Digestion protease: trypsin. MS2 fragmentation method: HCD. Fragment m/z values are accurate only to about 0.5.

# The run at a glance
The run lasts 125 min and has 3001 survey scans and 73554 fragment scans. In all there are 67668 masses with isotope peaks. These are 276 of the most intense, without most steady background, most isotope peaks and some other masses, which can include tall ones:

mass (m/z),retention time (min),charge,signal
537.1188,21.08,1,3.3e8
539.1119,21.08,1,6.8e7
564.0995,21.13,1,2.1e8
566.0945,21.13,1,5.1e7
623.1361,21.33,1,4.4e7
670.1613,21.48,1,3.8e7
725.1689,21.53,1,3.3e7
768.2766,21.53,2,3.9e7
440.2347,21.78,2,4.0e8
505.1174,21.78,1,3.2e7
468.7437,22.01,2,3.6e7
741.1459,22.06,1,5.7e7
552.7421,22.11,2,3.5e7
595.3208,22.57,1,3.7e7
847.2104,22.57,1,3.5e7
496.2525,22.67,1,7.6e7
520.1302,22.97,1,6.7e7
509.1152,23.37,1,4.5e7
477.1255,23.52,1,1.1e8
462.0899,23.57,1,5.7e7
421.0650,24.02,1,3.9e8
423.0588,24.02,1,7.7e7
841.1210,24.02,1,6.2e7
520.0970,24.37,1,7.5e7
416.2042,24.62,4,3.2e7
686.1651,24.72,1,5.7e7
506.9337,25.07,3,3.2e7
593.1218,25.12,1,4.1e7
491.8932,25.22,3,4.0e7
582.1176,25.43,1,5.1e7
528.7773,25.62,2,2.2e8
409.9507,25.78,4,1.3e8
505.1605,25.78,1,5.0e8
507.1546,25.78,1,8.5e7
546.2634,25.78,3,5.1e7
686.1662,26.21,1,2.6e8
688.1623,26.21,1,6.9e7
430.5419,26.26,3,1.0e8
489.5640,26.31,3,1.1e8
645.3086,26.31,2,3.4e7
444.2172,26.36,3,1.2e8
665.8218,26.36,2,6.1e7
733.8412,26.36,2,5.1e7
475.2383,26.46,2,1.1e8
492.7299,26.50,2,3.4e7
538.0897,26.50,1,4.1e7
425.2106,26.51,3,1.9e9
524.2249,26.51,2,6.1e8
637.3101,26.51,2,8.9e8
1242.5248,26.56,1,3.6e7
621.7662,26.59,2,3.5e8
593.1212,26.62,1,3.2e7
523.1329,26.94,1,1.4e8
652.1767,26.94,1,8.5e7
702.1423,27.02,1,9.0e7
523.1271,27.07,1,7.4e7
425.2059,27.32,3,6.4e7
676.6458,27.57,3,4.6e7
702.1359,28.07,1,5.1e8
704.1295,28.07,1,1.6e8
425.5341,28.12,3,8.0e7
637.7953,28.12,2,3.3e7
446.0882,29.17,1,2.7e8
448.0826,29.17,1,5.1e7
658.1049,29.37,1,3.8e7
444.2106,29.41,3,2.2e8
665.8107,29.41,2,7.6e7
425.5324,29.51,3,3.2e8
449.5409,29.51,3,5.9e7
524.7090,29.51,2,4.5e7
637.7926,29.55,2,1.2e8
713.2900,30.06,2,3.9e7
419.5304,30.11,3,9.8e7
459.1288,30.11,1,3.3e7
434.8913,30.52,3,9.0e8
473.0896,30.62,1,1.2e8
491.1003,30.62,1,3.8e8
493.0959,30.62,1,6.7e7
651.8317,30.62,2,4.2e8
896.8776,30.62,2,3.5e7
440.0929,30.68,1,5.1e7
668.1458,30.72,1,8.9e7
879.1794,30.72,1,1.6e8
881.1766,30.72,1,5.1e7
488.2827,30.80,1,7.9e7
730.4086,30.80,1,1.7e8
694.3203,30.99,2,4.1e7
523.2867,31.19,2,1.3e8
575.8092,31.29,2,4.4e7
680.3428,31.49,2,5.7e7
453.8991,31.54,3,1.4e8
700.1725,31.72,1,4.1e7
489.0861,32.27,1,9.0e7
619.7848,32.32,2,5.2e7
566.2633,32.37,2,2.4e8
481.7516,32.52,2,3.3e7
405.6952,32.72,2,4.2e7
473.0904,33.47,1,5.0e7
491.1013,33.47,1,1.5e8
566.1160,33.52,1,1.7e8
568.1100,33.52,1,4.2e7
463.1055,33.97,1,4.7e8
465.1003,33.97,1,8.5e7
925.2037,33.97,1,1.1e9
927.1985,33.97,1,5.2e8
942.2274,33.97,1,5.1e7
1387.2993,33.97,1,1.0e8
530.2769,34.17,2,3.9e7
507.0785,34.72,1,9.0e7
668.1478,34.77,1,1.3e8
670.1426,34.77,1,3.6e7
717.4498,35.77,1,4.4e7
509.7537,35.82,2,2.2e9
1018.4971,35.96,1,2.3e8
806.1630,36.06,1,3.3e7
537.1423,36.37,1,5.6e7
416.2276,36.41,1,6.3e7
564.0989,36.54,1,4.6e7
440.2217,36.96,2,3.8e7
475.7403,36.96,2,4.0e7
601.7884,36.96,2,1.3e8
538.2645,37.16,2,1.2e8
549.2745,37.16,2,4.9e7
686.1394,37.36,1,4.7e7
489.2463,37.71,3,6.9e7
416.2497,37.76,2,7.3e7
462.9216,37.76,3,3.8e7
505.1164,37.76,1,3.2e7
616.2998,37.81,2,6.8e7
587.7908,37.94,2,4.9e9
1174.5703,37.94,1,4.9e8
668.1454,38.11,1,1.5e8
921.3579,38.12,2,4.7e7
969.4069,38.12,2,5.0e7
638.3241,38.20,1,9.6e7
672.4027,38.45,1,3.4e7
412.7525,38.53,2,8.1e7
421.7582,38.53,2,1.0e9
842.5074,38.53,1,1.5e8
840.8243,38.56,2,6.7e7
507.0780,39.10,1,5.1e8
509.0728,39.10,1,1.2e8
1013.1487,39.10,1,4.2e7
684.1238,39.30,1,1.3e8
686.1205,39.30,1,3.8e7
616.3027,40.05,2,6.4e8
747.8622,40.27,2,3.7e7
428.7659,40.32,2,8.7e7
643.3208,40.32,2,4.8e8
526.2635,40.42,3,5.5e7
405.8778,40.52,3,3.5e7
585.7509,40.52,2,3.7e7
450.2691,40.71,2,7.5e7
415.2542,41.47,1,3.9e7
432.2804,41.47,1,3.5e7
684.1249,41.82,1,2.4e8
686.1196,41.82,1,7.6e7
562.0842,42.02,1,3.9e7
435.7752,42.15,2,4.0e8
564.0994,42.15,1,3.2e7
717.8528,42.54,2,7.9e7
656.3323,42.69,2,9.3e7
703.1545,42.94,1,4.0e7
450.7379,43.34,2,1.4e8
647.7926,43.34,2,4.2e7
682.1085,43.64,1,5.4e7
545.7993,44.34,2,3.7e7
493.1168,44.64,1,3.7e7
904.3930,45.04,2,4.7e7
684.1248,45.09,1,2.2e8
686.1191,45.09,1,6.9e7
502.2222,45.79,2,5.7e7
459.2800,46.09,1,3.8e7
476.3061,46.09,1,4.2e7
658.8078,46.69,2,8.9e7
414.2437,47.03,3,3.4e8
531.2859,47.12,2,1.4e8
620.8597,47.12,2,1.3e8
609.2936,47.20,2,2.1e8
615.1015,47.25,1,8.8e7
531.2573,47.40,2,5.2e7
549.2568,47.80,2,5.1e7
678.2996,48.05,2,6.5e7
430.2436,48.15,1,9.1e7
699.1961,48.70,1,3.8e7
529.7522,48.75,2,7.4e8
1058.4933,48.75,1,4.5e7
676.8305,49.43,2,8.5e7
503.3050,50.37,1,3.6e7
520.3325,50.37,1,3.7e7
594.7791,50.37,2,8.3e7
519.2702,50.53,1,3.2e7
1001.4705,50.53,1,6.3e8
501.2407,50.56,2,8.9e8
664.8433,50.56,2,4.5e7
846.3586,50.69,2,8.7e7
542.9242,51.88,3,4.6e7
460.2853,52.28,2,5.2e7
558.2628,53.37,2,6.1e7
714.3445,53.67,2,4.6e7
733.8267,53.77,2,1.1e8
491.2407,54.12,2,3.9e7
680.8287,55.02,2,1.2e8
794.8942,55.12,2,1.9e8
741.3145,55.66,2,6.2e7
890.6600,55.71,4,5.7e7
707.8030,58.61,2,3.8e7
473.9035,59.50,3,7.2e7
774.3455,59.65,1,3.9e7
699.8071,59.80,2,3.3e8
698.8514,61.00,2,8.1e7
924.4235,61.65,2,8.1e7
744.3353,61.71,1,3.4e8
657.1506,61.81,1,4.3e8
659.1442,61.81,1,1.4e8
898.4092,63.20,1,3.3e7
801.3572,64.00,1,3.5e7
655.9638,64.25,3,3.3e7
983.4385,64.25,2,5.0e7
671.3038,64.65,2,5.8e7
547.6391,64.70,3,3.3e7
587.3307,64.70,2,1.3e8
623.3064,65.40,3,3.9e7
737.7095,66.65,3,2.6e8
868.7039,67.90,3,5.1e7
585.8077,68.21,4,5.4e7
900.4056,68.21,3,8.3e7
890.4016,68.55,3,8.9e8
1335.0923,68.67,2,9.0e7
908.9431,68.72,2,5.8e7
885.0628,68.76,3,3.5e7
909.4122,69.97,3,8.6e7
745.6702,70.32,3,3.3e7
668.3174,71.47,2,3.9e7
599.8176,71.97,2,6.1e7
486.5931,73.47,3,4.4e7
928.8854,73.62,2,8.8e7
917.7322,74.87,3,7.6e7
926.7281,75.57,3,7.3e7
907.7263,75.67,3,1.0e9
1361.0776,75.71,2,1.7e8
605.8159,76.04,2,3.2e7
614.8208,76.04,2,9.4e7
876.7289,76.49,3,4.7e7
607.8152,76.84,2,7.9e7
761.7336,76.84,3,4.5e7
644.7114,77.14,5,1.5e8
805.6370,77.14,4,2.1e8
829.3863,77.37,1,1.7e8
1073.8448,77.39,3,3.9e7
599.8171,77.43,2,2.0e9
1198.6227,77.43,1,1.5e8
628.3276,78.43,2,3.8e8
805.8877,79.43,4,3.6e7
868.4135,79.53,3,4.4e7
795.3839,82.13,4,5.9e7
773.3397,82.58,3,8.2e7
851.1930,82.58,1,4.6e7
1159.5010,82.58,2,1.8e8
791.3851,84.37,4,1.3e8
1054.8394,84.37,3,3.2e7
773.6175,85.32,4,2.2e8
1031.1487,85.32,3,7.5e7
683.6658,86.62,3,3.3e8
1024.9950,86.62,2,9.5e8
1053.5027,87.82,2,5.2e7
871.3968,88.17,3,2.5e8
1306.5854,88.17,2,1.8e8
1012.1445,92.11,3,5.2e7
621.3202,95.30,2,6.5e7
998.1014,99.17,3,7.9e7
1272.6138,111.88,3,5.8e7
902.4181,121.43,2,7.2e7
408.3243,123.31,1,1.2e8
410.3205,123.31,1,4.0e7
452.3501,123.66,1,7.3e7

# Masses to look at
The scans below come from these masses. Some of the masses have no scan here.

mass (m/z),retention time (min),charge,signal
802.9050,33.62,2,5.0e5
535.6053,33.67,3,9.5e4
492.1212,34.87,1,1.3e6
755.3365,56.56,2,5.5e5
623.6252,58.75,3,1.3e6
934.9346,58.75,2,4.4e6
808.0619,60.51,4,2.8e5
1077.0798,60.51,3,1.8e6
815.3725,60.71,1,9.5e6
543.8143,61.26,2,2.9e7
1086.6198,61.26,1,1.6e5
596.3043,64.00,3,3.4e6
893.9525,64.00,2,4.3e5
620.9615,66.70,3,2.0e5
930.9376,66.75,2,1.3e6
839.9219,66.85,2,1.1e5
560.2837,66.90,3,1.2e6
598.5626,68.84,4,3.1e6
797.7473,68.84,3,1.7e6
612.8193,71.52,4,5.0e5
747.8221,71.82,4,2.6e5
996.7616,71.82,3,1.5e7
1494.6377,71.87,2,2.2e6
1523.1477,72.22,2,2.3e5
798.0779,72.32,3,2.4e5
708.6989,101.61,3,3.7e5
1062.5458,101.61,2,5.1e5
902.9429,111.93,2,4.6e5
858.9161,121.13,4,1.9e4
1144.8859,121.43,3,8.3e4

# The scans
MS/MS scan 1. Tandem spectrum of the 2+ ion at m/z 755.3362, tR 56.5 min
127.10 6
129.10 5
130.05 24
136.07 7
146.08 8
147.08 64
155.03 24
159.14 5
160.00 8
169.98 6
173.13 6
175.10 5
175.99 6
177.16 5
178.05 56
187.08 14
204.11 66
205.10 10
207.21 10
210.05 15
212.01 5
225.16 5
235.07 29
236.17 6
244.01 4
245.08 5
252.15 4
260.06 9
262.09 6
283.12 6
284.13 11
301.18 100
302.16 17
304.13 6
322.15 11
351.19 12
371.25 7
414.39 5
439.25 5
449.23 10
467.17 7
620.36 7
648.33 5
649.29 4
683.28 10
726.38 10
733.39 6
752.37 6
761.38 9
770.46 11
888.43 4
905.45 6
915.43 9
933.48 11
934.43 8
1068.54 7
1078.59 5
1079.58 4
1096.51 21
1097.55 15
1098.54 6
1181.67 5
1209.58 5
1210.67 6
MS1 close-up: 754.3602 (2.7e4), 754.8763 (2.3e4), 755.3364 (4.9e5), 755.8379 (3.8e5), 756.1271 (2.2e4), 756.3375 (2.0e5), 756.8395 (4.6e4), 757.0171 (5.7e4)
What each peak is:
ion	m/z
y(1)	147.08
y(2)	204.11
y(3)	301.18
y(4)	414.39
b(2)	205.10
b(4)	449.23
b(6)	683.28
b(7)	770.46
b(8)	933.48
b(9)	1096.51
b(10)	1209.58
y(1)-H2O	129.10
y(1)-NH3	130.05
y(3)-H2O	283.12
y(3)-NH3	284.13
b(7)-H2O	752.37
b(8)-H2O	915.43
b(9)-H2O	1078.59
a(8)	905.45
a(9)	1068.54
b(2)-H2O or y(2)-NH3	187.08
immonium Y	136.07
b(8) M+1	934.43
b(9) M+1	1097.55
Proposed sequence: FGEDPHSYYLPGQ (99%)

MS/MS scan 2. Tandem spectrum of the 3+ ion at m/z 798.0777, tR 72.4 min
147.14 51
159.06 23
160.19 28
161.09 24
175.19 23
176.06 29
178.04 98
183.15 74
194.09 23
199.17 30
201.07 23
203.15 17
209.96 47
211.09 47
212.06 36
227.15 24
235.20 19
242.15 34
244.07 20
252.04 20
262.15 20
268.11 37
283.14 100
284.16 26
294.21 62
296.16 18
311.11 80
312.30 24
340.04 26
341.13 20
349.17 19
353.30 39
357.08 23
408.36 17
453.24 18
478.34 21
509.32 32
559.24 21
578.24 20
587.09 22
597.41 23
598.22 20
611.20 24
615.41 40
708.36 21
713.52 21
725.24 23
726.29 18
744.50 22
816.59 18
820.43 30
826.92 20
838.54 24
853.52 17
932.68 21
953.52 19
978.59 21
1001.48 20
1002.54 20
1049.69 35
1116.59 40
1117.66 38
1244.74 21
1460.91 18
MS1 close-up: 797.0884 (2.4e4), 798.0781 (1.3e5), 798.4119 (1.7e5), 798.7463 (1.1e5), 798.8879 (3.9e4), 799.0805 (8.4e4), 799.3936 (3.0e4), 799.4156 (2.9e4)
What each peak is:
ion	m/z
y(1)	147.14
y(2)	294.21
y(4)	478.34
y(5)	615.41
y(8)	1001.48
y(9)	1116.59
y(10)	1244.74
b(2)	311.11
b(8)	932.68
y(5)-H2O	597.41
a(2)	283.14
y(6) or b(6)-H2O	744.50
Proposed sequence: YFIKPLGLTN(+0.98)QDEQEHALFK (55%); else YFIKPLGLTNQ(+0.98)DEQEHALFK (20%); else YFIKPLGLTNQDEQ(+0.98)EHALFK (15%)

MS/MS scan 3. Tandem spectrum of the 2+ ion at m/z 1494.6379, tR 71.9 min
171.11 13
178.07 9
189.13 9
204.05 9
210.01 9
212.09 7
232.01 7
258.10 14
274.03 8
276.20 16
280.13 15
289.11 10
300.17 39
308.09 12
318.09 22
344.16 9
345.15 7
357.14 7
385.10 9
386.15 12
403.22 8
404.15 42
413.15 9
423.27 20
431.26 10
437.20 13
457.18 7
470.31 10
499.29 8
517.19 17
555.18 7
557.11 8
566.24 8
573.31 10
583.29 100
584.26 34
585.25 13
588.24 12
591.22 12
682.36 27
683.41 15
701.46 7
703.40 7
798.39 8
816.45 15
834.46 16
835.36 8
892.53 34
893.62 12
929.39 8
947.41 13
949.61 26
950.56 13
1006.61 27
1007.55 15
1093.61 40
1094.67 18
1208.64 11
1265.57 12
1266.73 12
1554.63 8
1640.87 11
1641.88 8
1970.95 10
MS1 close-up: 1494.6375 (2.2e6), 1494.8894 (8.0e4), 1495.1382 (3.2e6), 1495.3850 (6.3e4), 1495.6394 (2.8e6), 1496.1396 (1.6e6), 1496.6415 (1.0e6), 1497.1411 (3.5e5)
What each peak is:
ion	m/z
y(2)	276.20
y(3)	423.27
y(4)	583.29
y(5)	682.36
y(7)	892.53
y(8)	949.61
y(9)	1006.61
y(10)	1093.61
y(11)	1208.64
y(12)	1265.57
y(15)	1640.87
y(19)	1970.95
b(2)	189.13
b(3)	318.09
b(4)	431.26
b(5)	591.22
b(8)	834.46
b(9)	947.41
y(2)-H2O	258.10
y(4)-NH3	566.24
b(2)-H2O	171.11
b(3)-H2O	300.17
b(4)-H2O	413.15
b(5)-H2O	573.31
b(7)-H2O	701.46
b(8)-H2O	816.45
b(9)-H2O	929.39
a(4)	403.22
y(4) M+1	584.26
y(5) M+1	683.41
b(8) M+1	835.36
y(7) M+1	893.62
y(8) M+1	950.56
y(9) M+1	1007.55
y(10) M+1	1094.67
y(15) M+1	1641.88
Proposed sequence: STELC(+57.02)AGDLAGGTDSC(+57.02)QGDSGGPLVC(+57.02)FEK (99%)

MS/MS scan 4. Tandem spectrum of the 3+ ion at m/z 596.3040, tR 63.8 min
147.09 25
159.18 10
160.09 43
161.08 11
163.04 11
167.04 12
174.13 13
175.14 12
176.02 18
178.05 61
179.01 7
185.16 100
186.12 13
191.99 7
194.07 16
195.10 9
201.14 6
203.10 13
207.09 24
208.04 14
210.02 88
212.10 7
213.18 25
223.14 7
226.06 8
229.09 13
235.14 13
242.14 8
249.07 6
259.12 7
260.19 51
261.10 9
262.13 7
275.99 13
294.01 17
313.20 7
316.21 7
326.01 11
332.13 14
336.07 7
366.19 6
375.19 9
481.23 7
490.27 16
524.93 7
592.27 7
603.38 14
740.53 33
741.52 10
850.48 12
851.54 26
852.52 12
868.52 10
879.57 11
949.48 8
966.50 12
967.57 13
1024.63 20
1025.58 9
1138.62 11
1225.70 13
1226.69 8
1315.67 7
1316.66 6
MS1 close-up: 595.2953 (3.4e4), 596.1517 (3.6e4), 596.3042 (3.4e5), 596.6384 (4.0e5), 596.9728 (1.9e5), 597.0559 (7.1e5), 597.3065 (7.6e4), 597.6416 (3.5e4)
What each peak is:
ion	m/z
y(1)	147.09
y(2)	260.19
y(3)	375.19
y(4)	490.27
y(5)	603.38
y(6)	740.53
y(7)	868.52
y(8)	967.57
y(9)	1024.63
y(10)	1138.62
y(11)	1225.70
b(2)	213.18
y(2)-H2O	242.14
y(7)-H2O	850.48
y(7)-NH3	851.54
a(2)	185.16
y(6) M+1	741.52
y(7)-NH3 M+1	852.52
y(9) M+1	1025.58
y(11) M+1	1226.69
Proposed sequence: VLDSFSNGVQHLDDLK (98%)

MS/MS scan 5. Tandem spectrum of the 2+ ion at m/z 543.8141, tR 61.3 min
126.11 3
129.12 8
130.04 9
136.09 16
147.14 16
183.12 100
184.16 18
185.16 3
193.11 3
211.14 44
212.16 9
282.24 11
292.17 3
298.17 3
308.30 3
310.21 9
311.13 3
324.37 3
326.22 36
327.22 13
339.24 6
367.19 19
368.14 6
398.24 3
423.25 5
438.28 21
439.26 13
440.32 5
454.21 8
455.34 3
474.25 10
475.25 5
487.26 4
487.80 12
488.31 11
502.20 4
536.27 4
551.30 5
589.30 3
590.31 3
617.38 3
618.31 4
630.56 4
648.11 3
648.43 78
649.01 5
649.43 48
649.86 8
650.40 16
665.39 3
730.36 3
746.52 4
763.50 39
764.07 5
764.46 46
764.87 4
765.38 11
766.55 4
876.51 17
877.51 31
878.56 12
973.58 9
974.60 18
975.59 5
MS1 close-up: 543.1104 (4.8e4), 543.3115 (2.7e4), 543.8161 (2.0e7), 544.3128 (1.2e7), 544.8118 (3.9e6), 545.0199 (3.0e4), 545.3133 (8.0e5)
What each peak is:
ion	m/z
y(1)	147.14
y(2)	310.21
y(3)	367.19
y(4)	438.28
y(5)	551.30
y(6)	648.43
y(7)	763.50
y(8)	876.51
y(9)	973.58
y(9)++	487.26
b(2)	211.14
b(3)	324.37
b(4)	439.26
b(5)	536.27
y(1)-H2O	129.12
y(1)-NH3	130.04
y(2)-H2O	292.17
b(2)-H2O	193.11
a(2)	183.12
immonium Y	136.09
y(3) M+1	368.14
b(4) M+1	440.32
Proposed sequence: IPLDPIAGYK (99%)

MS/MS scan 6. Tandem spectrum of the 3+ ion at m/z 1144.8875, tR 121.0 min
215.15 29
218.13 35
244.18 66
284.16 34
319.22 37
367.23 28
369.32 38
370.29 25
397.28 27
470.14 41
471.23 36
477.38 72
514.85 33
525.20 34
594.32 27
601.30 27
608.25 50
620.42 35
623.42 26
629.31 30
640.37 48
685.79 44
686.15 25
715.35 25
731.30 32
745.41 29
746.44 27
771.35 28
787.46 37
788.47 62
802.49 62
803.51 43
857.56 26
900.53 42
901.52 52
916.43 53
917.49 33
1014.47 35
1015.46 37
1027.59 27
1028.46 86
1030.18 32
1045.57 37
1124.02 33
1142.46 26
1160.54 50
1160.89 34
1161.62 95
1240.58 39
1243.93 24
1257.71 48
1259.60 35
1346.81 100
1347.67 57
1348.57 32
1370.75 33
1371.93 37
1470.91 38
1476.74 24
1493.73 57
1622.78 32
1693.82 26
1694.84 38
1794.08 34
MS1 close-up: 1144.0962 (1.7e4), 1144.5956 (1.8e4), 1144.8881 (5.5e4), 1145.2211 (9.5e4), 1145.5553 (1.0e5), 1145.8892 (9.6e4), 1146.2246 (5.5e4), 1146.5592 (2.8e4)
What each peak is:
ion	m/z
y(9)	1015.46
y(22)+++	802.49
b(2)	244.18
b(4)	470.14
b(6)	640.37
b(7)	787.46
b(8)	900.53
b(9)	1028.46
b(9)++	514.85
b(11)	1257.71
b(11)++	629.31
b(12)	1370.75
b(12)++	685.79
b(14)++	771.35
b(20)++	1124.02
y(2)-NH3	215.15
b(6)-NH3	623.42
b(11)-NH3	1240.58
Proposed sequence: KDPEGLFLQDNIVAEFSVDENGH(+57.02)MSATAKGR (20%); else KDPEGLFLQDNIVAEFSVDENGHM(+57.02)SATAKGR (10%)

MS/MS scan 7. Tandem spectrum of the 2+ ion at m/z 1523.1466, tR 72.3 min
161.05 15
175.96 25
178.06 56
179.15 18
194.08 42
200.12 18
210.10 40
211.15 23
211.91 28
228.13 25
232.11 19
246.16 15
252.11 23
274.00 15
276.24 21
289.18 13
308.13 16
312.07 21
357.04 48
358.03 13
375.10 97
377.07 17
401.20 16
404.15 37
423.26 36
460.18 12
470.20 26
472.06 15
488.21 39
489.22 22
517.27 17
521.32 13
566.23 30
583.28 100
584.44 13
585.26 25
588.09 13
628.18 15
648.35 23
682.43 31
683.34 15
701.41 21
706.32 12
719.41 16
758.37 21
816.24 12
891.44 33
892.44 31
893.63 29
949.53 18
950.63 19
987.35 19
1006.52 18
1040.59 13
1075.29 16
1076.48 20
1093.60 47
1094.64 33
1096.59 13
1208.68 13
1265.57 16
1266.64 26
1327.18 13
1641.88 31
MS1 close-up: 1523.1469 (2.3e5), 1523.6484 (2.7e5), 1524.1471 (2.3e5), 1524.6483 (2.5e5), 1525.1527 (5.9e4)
Relative to scan 3, this peptide measures about 57.02 Da heavier. Shared peaks include that scan's y(3), y(4), y(5), y(8), y(9), y(10), y(11) and y(12). Shifted by that mass: that scan's b(2) to 246.16, b(3) to 375.10, b(4) to 488.21, b(5) to 648.35, b(8) to 891.44.
What each peak is:
ion	m/z
y(2)	276.24
y(3)	423.26
y(4)	583.28
y(5)	682.43
y(8)	949.53
y(9)	1006.52
y(10)	1093.60
y(11)	1208.68
y(12)	1265.57
b(2)	246.16
b(3)	375.10
b(4)	488.21
b(5)	648.35
b(6)	719.41
b(8)	891.44
y(4)-NH3	566.23
y(10)-NH3	1076.48
b(2)-H2O	228.13
b(4)-H2O	470.20
b(6)-H2O	701.41
b(7)-H2O	758.37
a(4)	460.18
y(4) M+1	584.44
y(5) M+1	683.34
y(10) M+1	1094.64
Proposed sequence: (+57.02)-STELC(+57.02)AGDLAGGTDSC(+57.02)QGDSGGPLVC(+57.02)FEK (75%)

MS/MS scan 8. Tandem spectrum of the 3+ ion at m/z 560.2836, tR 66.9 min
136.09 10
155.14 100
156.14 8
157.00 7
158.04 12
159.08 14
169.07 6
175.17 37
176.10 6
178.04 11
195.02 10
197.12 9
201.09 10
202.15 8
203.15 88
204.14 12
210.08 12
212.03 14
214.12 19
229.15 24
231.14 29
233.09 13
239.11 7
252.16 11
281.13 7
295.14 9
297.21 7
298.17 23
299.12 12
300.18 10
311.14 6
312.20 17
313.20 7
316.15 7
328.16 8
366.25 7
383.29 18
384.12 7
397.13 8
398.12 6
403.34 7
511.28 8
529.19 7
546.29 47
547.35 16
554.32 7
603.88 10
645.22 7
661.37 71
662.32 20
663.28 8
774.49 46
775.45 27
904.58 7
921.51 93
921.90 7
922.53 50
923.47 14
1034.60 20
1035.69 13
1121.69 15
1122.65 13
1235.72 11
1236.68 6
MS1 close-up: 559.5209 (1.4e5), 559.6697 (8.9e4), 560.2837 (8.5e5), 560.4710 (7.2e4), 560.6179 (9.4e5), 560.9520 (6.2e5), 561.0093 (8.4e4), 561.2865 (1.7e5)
What each peak is:
ion	m/z
y(1)	175.17
y(2)	312.20
y(3)	383.29
y(4)	546.29
y(5)	661.37
y(6)	774.49
y(7)	921.51
y(8)	1034.60
y(9)	1121.69
y(10)	1235.72
b(2)	231.14
b(6)	645.22
y(2)-NH3	295.14
y(3)-NH3	366.25
y(7)-NH3	904.58
a(2)	203.15
parent-H2O+++	554.32
immonium Y	136.09
y(4) M+1	547.35
y(5) M+1	662.32
y(6) M+1	775.45
y(8) M+1	1035.69
y(9) M+1	1122.65
y(10) M+1	1236.68
Proposed sequence: VMVNNSIFLDYAHR (99%)

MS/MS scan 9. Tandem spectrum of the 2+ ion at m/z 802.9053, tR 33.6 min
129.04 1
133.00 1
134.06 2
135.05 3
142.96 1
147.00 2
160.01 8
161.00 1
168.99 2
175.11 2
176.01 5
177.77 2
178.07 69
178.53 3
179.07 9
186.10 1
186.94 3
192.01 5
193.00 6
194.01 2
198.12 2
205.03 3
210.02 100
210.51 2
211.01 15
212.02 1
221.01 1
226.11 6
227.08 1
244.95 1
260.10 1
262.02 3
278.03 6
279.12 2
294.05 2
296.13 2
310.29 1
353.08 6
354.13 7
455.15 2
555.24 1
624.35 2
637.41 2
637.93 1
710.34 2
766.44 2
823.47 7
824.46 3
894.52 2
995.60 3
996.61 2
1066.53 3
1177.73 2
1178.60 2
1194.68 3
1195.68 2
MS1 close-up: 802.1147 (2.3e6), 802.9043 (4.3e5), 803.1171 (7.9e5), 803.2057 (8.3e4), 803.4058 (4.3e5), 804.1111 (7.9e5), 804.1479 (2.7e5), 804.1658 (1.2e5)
What each peak is:
ion	m/z
y(6)	624.35
y(9)	823.47
y(10)	894.52
y(11)	995.60
y(12)	1066.53
y(13)	1194.68
y(13)-NH3	1177.73
b(2)-NH3	168.99
y(9) M+1	824.46
y(11) M+1	996.61
y(13)-NH3 M+1	1178.60
y(13) M+1	1195.68
Proposed sequence: GQPQQATAGAASGGYIK (90%)

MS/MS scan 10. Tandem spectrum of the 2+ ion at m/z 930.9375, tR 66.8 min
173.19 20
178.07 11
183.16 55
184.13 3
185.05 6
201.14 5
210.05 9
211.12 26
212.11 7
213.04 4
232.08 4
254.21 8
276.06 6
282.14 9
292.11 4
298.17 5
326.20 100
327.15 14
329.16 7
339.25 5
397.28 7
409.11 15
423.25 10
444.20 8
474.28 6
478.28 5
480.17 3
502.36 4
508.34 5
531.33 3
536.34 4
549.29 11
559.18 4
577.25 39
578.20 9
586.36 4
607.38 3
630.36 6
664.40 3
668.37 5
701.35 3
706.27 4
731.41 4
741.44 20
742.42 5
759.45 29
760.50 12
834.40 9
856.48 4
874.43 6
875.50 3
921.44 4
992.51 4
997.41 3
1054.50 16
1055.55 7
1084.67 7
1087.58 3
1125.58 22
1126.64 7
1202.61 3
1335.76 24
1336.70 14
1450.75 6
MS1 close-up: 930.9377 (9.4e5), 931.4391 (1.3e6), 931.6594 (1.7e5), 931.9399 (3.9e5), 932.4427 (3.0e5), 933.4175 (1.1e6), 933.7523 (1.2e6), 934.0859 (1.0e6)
What each peak is:
ion	m/z
y(3)	409.11
y(4)	480.17
y(5)	577.25
y(6)	706.27
y(7)	834.40
y(8)	997.41
y(9)	1054.50
y(10)	1125.58
y(12)	1335.76
y(12)++	668.37
y(13)	1450.75
b(2)	201.14
b(3)	298.17
y(2)-NH3	232.08
y(5)-H2O	559.18
b(2)-H2O	183.16
b(5)-H2O	508.34
a(2)	173.19
y(5) M+1	578.20
y(9) M+1	1055.55
y(10) M+1	1126.64
y(12) M+1	1336.70
Proposed sequence: SIPLDPIAGYKEPAC(+57.02)DD (99%)

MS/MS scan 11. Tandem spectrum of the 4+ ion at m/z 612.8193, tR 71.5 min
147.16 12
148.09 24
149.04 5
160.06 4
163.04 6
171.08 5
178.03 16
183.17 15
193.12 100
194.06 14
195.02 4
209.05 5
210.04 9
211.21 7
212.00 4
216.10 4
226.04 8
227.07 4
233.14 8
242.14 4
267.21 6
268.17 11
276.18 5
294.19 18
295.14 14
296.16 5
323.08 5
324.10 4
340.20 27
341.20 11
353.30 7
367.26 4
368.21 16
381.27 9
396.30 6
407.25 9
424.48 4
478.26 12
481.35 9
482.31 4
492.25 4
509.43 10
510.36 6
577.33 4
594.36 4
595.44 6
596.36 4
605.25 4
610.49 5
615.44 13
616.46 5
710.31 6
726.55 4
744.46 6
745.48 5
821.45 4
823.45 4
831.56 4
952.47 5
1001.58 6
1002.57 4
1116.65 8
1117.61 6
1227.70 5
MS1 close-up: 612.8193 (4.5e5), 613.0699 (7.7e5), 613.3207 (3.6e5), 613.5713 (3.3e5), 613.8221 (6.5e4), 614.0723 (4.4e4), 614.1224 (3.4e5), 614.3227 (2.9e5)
What each peak is:
ion	m/z
y(1)	147.16
y(2)	294.19
y(3)	407.25
y(4)	478.26
y(5)	615.44
y(6)	744.46
y(8)	1001.58
y(9)	1116.65
b(2)	368.21
b(3)	481.35
y(2)-H2O	276.18
a(1)	193.12
a(2)	340.20
y(5) M+1	616.46
y(8) M+1	1002.57
y(9) M+1	1117.61
Proposed sequence: (+57.02)-YFIKPLGLTNQDEQEHALFK (75%)

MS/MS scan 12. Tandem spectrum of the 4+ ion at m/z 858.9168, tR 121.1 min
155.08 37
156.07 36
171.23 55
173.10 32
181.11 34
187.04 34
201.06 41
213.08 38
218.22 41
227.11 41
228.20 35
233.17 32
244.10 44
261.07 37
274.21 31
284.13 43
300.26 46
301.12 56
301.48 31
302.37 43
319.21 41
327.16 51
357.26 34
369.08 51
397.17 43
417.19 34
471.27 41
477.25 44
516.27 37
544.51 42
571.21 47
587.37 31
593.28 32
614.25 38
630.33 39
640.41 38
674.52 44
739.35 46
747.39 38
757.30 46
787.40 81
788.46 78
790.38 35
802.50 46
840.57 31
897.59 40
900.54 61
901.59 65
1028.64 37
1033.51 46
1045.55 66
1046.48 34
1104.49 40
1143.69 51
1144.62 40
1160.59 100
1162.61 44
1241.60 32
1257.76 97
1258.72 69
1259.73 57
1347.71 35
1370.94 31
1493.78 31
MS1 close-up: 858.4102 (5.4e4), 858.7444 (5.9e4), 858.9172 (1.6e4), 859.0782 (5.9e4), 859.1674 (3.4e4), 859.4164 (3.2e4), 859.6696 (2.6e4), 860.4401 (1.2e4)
What each peak is:
ion	m/z
y(3)	417.19
y(7)	747.39
b(2)	244.10
b(3)++	171.23
b(6)	640.41
b(7)	787.40
b(8)	900.54
b(9)	1028.64
b(10)	1143.69
b(11)	1257.76
b(12)	1370.94
b(10) M+1	1144.62
b(11) M+1	1258.72
Proposed sequence: KDPEGLFLQDNIVAEFSVDENGHMSATAK(+57.02)GR (30%)

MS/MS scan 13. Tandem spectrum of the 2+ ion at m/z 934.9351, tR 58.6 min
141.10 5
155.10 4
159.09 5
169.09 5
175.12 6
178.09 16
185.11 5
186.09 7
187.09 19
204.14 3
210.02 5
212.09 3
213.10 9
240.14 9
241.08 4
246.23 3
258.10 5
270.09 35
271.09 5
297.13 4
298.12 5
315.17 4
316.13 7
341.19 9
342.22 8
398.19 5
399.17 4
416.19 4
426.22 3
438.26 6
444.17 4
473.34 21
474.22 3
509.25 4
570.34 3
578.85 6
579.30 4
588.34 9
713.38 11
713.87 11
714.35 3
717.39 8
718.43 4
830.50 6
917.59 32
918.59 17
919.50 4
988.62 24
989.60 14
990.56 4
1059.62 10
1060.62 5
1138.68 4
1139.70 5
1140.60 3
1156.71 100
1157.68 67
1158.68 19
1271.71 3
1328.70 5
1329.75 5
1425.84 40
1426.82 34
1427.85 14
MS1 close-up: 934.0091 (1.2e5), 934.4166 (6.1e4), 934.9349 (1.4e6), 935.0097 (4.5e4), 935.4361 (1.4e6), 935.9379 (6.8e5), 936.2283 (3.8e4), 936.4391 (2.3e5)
What each peak is:
ion	m/z
y(1)	175.12
y(2)	246.23
y(4)	473.34
y(5)	588.34
y(6)	717.39
y(7)	830.50
y(8)	917.59
y(9)	988.62
y(10)	1059.62
y(11)	1156.71
y(11)++	578.85
y(12)	1271.71
y(13)	1328.70
y(14)	1425.84
b(2)	187.09
b(3)	316.13
b(5)	444.17
b(8)	713.38
y(3)-H2O	341.19
y(11)-H2O	1138.68
y(11)-NH3	1139.70
b(2)-H2O	169.09
b(3)-H2O	298.12
b(5)-H2O	426.22
a(2)	159.09
a(5)	416.19
y(4) M+1	474.22
y(6) M+1	718.43
y(8) M+1	918.59
y(9) M+1	989.60
y(10) M+1	1060.62
y(11)-NH3 M+1	1140.60
y(11) M+1	1157.68
y(13) M+1	1329.75
y(14) M+1	1426.82
Proposed sequence: GEEGAPGDPAASLEDNLAR (99%)

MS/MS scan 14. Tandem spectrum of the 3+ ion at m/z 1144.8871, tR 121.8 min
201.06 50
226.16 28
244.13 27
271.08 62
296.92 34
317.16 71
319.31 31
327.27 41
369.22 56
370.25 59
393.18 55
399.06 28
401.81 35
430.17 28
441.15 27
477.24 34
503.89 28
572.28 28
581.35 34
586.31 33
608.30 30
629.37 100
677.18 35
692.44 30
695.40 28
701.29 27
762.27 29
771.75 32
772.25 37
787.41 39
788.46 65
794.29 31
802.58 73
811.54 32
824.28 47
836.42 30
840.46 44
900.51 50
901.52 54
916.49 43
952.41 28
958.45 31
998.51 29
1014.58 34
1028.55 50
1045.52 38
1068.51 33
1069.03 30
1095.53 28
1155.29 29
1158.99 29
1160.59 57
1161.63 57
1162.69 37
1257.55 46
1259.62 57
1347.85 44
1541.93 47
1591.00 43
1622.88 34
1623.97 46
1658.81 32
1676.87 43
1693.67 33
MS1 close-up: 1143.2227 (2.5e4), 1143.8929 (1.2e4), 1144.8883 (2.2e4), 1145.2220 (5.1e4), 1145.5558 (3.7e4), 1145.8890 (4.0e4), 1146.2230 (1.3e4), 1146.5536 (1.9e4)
What each peak is:
ion	m/z
y(9)	958.45
y(22)+++	802.58
b(2)	244.13
b(7)	787.41
b(8)	900.51
b(9)	1028.55
b(10)++	572.28
b(11)	1257.55
b(11)++	629.37
b(17)++	952.41
y(10)-NH3	998.51
b(2)-H2O	226.16
Proposed sequence: KDPEGLFLQDNIVAEFSVDE(+57.02)NGHMSATAKGR (15%); else KDPEGLFLQDNIVAEFSVDENGH(+57.02)MSATAKGR (10%); else KDPEGLFLQDNIVAEFSVDENGHM(+57.02)SATAKGR (5%); else KDPEGLFLQDNIVAEFSVD(+57.02)ENGHMSATAKGR (5%)

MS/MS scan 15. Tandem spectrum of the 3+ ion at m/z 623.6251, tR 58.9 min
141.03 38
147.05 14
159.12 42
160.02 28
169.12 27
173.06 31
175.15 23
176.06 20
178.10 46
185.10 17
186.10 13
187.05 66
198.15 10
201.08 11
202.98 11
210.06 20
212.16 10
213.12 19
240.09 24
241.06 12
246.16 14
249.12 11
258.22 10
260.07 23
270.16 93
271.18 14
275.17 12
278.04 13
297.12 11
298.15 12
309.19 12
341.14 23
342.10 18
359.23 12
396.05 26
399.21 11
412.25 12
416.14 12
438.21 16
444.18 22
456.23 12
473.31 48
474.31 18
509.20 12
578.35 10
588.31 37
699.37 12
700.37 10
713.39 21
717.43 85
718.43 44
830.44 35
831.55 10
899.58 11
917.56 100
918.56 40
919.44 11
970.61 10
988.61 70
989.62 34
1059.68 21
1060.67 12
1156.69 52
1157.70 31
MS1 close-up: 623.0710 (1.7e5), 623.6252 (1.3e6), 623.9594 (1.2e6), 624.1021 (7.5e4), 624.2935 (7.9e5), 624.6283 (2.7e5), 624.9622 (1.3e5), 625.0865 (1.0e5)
The same neutral mass as scan 13, at another charge and at about the same time. Recurring here: that scan's y(4), y(5), y(6), y(7), y(8), y(9), y(10) and y(11).
What each peak is:
ion	m/z
y(1)	175.15
y(2)	246.16
y(3)	359.23
y(4)	473.31
y(5)	588.31
y(6)	717.43
y(7)	830.44
y(8)	917.56
y(9)	988.61
y(10)	1059.68
y(11)	1156.69
b(2)	187.05
b(5)	444.18
y(4)-NH3	456.23
b(2)-H2O	169.12
b(3)-H2O	298.15
a(2)	159.12
b(8) or y(14)++	713.39
y(4) M+1	474.31
y(6) M+1	718.43
y(7) M+1	831.55
y(8) M+1	918.56
y(9) M+1	989.62
y(10) M+1	1060.67
y(11) M+1	1157.70
Proposed sequence: GEEGAPGDPAASLEDNLAR (99%)

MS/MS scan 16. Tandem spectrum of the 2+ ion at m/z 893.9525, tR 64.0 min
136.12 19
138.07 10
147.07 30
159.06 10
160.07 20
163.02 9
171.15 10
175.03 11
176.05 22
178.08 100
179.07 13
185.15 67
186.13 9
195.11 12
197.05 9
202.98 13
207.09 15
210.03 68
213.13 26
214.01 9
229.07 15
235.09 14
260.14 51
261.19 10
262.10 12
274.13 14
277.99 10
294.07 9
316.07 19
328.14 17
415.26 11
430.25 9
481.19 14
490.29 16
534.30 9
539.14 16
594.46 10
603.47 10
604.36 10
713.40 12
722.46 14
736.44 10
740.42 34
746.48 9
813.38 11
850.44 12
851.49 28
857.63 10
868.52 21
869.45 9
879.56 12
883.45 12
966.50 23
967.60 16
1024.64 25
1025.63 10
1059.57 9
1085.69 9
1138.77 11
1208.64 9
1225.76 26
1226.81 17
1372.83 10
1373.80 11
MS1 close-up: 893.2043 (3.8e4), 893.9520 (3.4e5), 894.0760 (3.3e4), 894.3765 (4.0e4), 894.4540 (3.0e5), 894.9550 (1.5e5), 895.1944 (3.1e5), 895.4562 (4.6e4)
The same neutral mass as scan 4, in a different charge state and at about the same time. Shared peaks include scan 4's y(2), y(4), y(5), y(6), y(7), y(9), y(10) and y(11).
What each peak is:
ion	m/z
y(1)	147.07
y(2)	260.14
y(4)	490.29
y(5)	603.47
y(6)	740.42
y(7)	868.52
y(9)	1024.64
y(10)	1138.77
y(11)	1225.76
y(12)	1372.83
b(2)	213.13
b(3)	328.14
b(4)	415.26
y(6)-H2O	722.46
y(7)-H2O	850.44
y(7)-NH3	851.49
y(11)-NH3	1208.64
b(2)-H2O	195.11
b(7)-NH3	746.48
a(2)	185.15
a(5)	534.30
y(7) M+1	869.45
y(9) M+1	1025.63
y(11) M+1	1226.81
Proposed sequence: VLDSFSNGVQHLDDLK (99%)

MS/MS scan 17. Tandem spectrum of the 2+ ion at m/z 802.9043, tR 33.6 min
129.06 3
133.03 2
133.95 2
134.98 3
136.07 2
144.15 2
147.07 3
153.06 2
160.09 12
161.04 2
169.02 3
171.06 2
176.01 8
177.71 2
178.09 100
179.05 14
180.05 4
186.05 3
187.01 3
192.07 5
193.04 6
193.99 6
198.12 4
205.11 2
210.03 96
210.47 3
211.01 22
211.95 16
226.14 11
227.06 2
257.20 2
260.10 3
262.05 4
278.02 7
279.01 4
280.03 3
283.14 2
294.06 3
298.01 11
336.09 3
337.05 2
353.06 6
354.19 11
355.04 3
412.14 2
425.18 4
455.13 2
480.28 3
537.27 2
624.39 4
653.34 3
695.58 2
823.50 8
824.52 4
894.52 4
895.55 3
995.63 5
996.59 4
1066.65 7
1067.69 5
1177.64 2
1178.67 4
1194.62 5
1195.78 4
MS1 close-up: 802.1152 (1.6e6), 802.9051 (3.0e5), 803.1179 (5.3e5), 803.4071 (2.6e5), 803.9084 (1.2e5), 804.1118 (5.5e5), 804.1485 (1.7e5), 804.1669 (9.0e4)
The same precursor as scan 9 and at about the same time. Shared peaks include that scan's y(6), y(9), y(10), y(11), y(12) and y(13).
What each peak is:
ion	m/z
y(1)	147.07
y(4)	480.28
y(5)	537.27
y(6)	624.39
y(9)	823.50
y(10)	894.52
y(11)	995.63
y(12)	1066.65
y(13)	1194.62
b(2)	186.05
y(13)-NH3	1177.64
b(2)-NH3	169.02
y(9) M+1	824.52
y(11) M+1	996.59
y(12) M+1	1067.69
y(13) M+1	1195.78
Proposed sequence: GQPQQATAGAASGGYIK (90%)

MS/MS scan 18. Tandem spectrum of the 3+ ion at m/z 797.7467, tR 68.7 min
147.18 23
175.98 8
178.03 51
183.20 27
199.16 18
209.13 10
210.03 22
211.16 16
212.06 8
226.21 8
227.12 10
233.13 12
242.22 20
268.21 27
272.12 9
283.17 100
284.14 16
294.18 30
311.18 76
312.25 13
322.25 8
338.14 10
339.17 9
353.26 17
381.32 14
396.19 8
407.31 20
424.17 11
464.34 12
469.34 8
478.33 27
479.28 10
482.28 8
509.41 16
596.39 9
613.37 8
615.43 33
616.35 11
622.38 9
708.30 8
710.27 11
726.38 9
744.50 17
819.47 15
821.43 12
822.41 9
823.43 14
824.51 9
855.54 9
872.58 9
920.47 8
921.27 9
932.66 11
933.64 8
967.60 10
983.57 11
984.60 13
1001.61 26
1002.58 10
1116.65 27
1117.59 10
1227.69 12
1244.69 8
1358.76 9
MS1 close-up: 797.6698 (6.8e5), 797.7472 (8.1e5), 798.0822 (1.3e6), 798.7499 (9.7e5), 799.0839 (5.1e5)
What each peak is:
ion	m/z
y(1)	147.18
y(2)	294.18
y(3)	407.31
y(4)	478.33
y(5)	615.43
y(6)	744.50
y(7)	872.58
y(8)	1001.61
y(9)	1116.65
y(10)	1244.69
y(11)	1358.76
y(16)++	920.47
b(2)	311.18
b(3)	424.17
b(7)	819.47
b(8)	932.66
y(8)-H2O	983.57
a(2)	283.17
a(3)	396.19
y(4) M+1	479.28
y(5) M+1	616.35
b(8) M+1	933.64
y(8) M+1	1002.58
y(9) M+1	1117.59
Proposed sequence: YFIKPLGLTNQDEQEHALFK (99%)

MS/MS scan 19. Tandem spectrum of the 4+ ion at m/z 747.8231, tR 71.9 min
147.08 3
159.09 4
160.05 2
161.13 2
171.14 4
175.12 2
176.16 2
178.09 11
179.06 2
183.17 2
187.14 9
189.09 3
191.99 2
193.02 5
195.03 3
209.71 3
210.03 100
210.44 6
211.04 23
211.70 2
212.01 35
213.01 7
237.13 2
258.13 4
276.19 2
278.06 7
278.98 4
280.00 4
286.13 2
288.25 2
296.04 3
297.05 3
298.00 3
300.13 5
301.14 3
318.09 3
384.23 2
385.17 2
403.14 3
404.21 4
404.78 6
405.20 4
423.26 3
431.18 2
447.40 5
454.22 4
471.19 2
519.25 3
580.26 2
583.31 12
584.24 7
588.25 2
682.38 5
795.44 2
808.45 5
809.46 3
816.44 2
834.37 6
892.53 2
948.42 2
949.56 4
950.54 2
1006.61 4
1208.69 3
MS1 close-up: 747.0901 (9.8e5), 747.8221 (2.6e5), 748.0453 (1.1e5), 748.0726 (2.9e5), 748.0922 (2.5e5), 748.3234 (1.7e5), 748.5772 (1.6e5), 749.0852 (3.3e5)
Same neutral mass as scan 3, at another charge and at about the same time. The peaks in common include that scan's y(2), y(3), y(4), y(5), y(7), y(8), y(9) and y(11).
What each peak is:
ion	m/z
y(1)	147.08
y(2)	276.19
y(3)	423.26
y(3)++	212.01
y(4)	583.31
y(5)	682.38
y(6)	795.44
y(7)	892.53
y(8)	949.56
y(9)	1006.61
y(11)	1208.69
b(2)	189.09
b(3)	318.09
b(4)	431.18
b(8)	834.37
b(2)-H2O	171.14
b(3)-H2O	300.13
b(8)-H2O	816.44
y(8) M+1	950.54
Proposed sequence: STELC(+57.02)AGDLAGGTDSC(+57.02)QGDSGGPLVC(+57.02)FEK (99%)

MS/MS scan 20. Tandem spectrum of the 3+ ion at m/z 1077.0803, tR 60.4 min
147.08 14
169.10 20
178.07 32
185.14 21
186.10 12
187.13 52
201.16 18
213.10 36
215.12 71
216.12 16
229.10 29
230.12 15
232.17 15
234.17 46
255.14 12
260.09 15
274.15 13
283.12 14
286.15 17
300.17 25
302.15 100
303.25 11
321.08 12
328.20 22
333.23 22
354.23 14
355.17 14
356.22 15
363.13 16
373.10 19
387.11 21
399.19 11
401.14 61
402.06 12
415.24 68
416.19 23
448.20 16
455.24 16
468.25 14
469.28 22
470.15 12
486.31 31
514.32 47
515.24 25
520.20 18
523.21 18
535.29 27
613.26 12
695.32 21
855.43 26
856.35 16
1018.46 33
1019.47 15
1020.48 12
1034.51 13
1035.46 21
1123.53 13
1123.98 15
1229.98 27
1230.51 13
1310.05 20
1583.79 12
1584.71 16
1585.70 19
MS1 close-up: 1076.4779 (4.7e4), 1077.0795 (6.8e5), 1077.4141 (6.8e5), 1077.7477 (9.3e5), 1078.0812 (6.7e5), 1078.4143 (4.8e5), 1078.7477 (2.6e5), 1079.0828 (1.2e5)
What each peak is:
ion	m/z
y(1)	147.08
y(2)	234.17
y(3)	333.23
y(4)	448.20
y(5)	535.29
y(6)	695.32
y(7)	855.43
y(8)	1018.46
b(2)	215.12
b(3)	286.15
b(4)	401.14
b(4)++	201.16
b(5)	514.32
b(6)	613.26
a(2)	187.13
a(5)	486.31
b(4) M+1	402.06
y(7) M+1	856.35
y(8) M+1	1019.47
Proposed sequence: VDADLVC(+57.02)PDFC(+57.02)C(+57.02)GHC(+57.02)YNQYC(+57.02)C(+57.02)SDVSK (99%)

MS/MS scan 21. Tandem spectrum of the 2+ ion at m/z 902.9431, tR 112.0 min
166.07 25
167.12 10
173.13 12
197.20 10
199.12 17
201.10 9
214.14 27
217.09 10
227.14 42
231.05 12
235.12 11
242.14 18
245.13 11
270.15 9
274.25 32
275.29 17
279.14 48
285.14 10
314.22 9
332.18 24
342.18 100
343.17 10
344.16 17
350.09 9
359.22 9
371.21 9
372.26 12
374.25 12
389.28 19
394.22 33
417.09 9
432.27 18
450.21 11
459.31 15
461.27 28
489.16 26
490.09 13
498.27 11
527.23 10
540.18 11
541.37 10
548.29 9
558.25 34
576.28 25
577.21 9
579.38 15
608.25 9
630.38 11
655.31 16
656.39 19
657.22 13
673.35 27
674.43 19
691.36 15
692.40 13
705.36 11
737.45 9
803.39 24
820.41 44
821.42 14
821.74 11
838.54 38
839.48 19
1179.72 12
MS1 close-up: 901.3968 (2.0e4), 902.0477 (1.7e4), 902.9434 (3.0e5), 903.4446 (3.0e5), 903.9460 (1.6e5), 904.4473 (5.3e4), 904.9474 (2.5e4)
What each peak is:
ion	m/z
y(1)	166.07
y(2)	279.14
b(2)	242.14
b(3)	389.28
b(7)	691.36
b(8)	838.54
y(3)-H2O	374.25
y(4)-H2O	461.27
b(3)-H2O	371.21
b(3)-NH3	372.26
b(4)-NH3	459.31
b(7)-H2O	673.35
b(8)-H2O	820.41
a(2)	214.14
b(8) M+1	839.48
Proposed sequence: QLFSGGTFPEDFSILF (90%)

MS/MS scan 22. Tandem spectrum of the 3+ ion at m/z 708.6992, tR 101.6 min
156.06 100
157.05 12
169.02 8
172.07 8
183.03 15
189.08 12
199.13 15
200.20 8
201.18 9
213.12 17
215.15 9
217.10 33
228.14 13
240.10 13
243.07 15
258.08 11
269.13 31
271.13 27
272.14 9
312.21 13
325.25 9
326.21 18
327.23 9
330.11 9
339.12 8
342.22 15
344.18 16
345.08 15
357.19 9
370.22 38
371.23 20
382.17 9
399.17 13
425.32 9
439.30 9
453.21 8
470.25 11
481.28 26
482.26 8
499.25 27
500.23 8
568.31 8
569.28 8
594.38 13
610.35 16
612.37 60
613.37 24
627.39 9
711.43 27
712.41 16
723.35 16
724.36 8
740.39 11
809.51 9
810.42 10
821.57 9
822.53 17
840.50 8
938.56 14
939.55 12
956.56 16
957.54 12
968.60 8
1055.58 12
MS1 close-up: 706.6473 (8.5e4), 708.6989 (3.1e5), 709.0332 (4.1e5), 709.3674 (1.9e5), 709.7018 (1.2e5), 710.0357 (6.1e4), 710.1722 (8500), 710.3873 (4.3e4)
What each peak is:
ion	m/z
y(1)	156.06
y(2)	269.13
y(4)	499.25
y(5)	612.37
y(6)	711.43
y(8)	968.60
y(9)	1055.58
b(3)	271.13
b(6)	627.39
b(7)	740.39
b(9)	956.56
y(5)-H2O	594.38
b(7)-NH3	723.35
b(8)-NH3	810.42
a(3)	243.07
a(4)	342.22
y(3) or b(4)	370.22
b(5)-NH3 or y(4)-H2O	481.28
y(4) M+1	500.23
y(5) M+1	613.37
y(6) M+1	712.41
b(7)-NH3 M+1	724.36
b(9) M+1	957.54
Proposed sequence: VGNVQELSELSEQVLETLH (99%)

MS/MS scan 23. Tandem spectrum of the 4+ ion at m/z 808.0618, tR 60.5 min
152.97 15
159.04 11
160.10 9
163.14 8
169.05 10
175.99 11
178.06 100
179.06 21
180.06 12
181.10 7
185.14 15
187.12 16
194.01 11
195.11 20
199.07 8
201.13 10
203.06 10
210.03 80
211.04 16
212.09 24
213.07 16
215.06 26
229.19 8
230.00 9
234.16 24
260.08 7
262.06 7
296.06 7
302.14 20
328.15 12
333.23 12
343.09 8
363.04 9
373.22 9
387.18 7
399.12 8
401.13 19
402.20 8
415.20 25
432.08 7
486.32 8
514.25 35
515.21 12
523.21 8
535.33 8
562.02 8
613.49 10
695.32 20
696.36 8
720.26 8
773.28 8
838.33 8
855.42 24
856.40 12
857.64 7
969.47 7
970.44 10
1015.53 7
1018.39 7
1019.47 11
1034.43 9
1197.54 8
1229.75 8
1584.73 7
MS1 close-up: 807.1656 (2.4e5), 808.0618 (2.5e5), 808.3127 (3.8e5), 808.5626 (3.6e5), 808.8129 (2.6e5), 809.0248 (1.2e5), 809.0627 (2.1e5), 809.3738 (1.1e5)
Same neutral mass as scan 20, at another charge and at about the same time. Shared peaks include that scan's b(4)++, b(5), y(2), y(3), y(5), y(6), y(7) and y(8).
What each peak is:
ion	m/z
y(2)	234.16
y(3)	333.23
y(5)	535.33
y(6)	695.32
y(7)	855.42
y(8)	1018.39
y(15)++	969.47
b(2)	215.06
b(4)	401.13
b(4)++	201.13
b(5)	514.25
b(7)	773.28
b(7)++	387.18
y(7)-NH3	838.33
a(2)	187.12
a(4)	373.22
a(5)	486.32
b(5) M+1	515.21
y(6) M+1	696.36
y(7) M+1	856.40
Proposed sequence: VDADLVC(+57.02)PDFC(+57.02)C(+57.02)GHC(+57.02)YNQYC(+57.02)C(+57.02)SDVSK (90%)

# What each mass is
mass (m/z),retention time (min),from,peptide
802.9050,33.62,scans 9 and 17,GQPQQATAGAASGGYIK
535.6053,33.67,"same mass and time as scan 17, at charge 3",GQPQQATAGAASGGYIK
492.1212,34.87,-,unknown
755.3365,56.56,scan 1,FGEDPHSYYLPGQ
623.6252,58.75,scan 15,GEEGAPGDPAASLEDNLAR
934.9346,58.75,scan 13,GEEGAPGDPAASLEDNLAR
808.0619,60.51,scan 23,VDADLVC(+57.02)PDFC(+57.02)C(+57.02)GHC(+57.02)YNQYC(+57.02)C(+57.02)SDVSK
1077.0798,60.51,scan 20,VDADLVC(+57.02)PDFC(+57.02)C(+57.02)GHC(+57.02)YNQYC(+57.02)C(+57.02)SDVSK
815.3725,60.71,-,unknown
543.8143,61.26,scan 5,IPLDPIAGYK
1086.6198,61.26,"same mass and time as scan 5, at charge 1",IPLDPIAGYK
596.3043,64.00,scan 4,VLDSFSNGVQHLDDLK
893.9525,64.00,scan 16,VLDSFSNGVQHLDDLK
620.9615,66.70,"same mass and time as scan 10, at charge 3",SIPLDPIAGYKEPAC(+57.02)DD
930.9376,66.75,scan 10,SIPLDPIAGYKEPAC(+57.02)DD
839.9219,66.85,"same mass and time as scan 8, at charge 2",VMVNNSIFLDYAHR
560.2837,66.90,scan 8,VMVNNSIFLDYAHR
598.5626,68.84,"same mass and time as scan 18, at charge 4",YFIKPLGLTNQDEQEHALFK
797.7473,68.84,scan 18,YFIKPLGLTNQDEQEHALFK
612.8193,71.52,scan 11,(+57.02)-YFIKPLGLTNQDEQEHALFK (uncertain)
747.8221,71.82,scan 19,STELC(+57.02)AGDLAGGTDSC(+57.02)QGDSGGPLVC(+57.02)FEK
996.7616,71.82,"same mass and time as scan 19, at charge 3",STELC(+57.02)AGDLAGGTDSC(+57.02)QGDSGGPLVC(+57.02)FEK
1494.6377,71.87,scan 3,STELC(+57.02)AGDLAGGTDSC(+57.02)QGDSGGPLVC(+57.02)FEK
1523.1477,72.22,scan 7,(+57.02)-STELC(+57.02)AGDLAGGTDSC(+57.02)QGDSGGPLVC(+57.02)FEK (uncertain)
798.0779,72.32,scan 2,YFIKPLGLTN(+0.98)QDEQEHALFK (site uncertain)
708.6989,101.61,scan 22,VGNVQELSELSEQVLETLH
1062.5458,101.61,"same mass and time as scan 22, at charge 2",VGNVQELSELSEQVLETLH
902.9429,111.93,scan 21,QLFSGGTFPEDFSILF
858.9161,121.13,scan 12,KDPEGLFLQDNIVAEFSVDENGHMSATAK(+57.02)GR (only a guess)
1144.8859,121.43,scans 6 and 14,KDPEGLFLQDNIVAEFSVDENGH(+57.02)MSATAKGR (only a guess)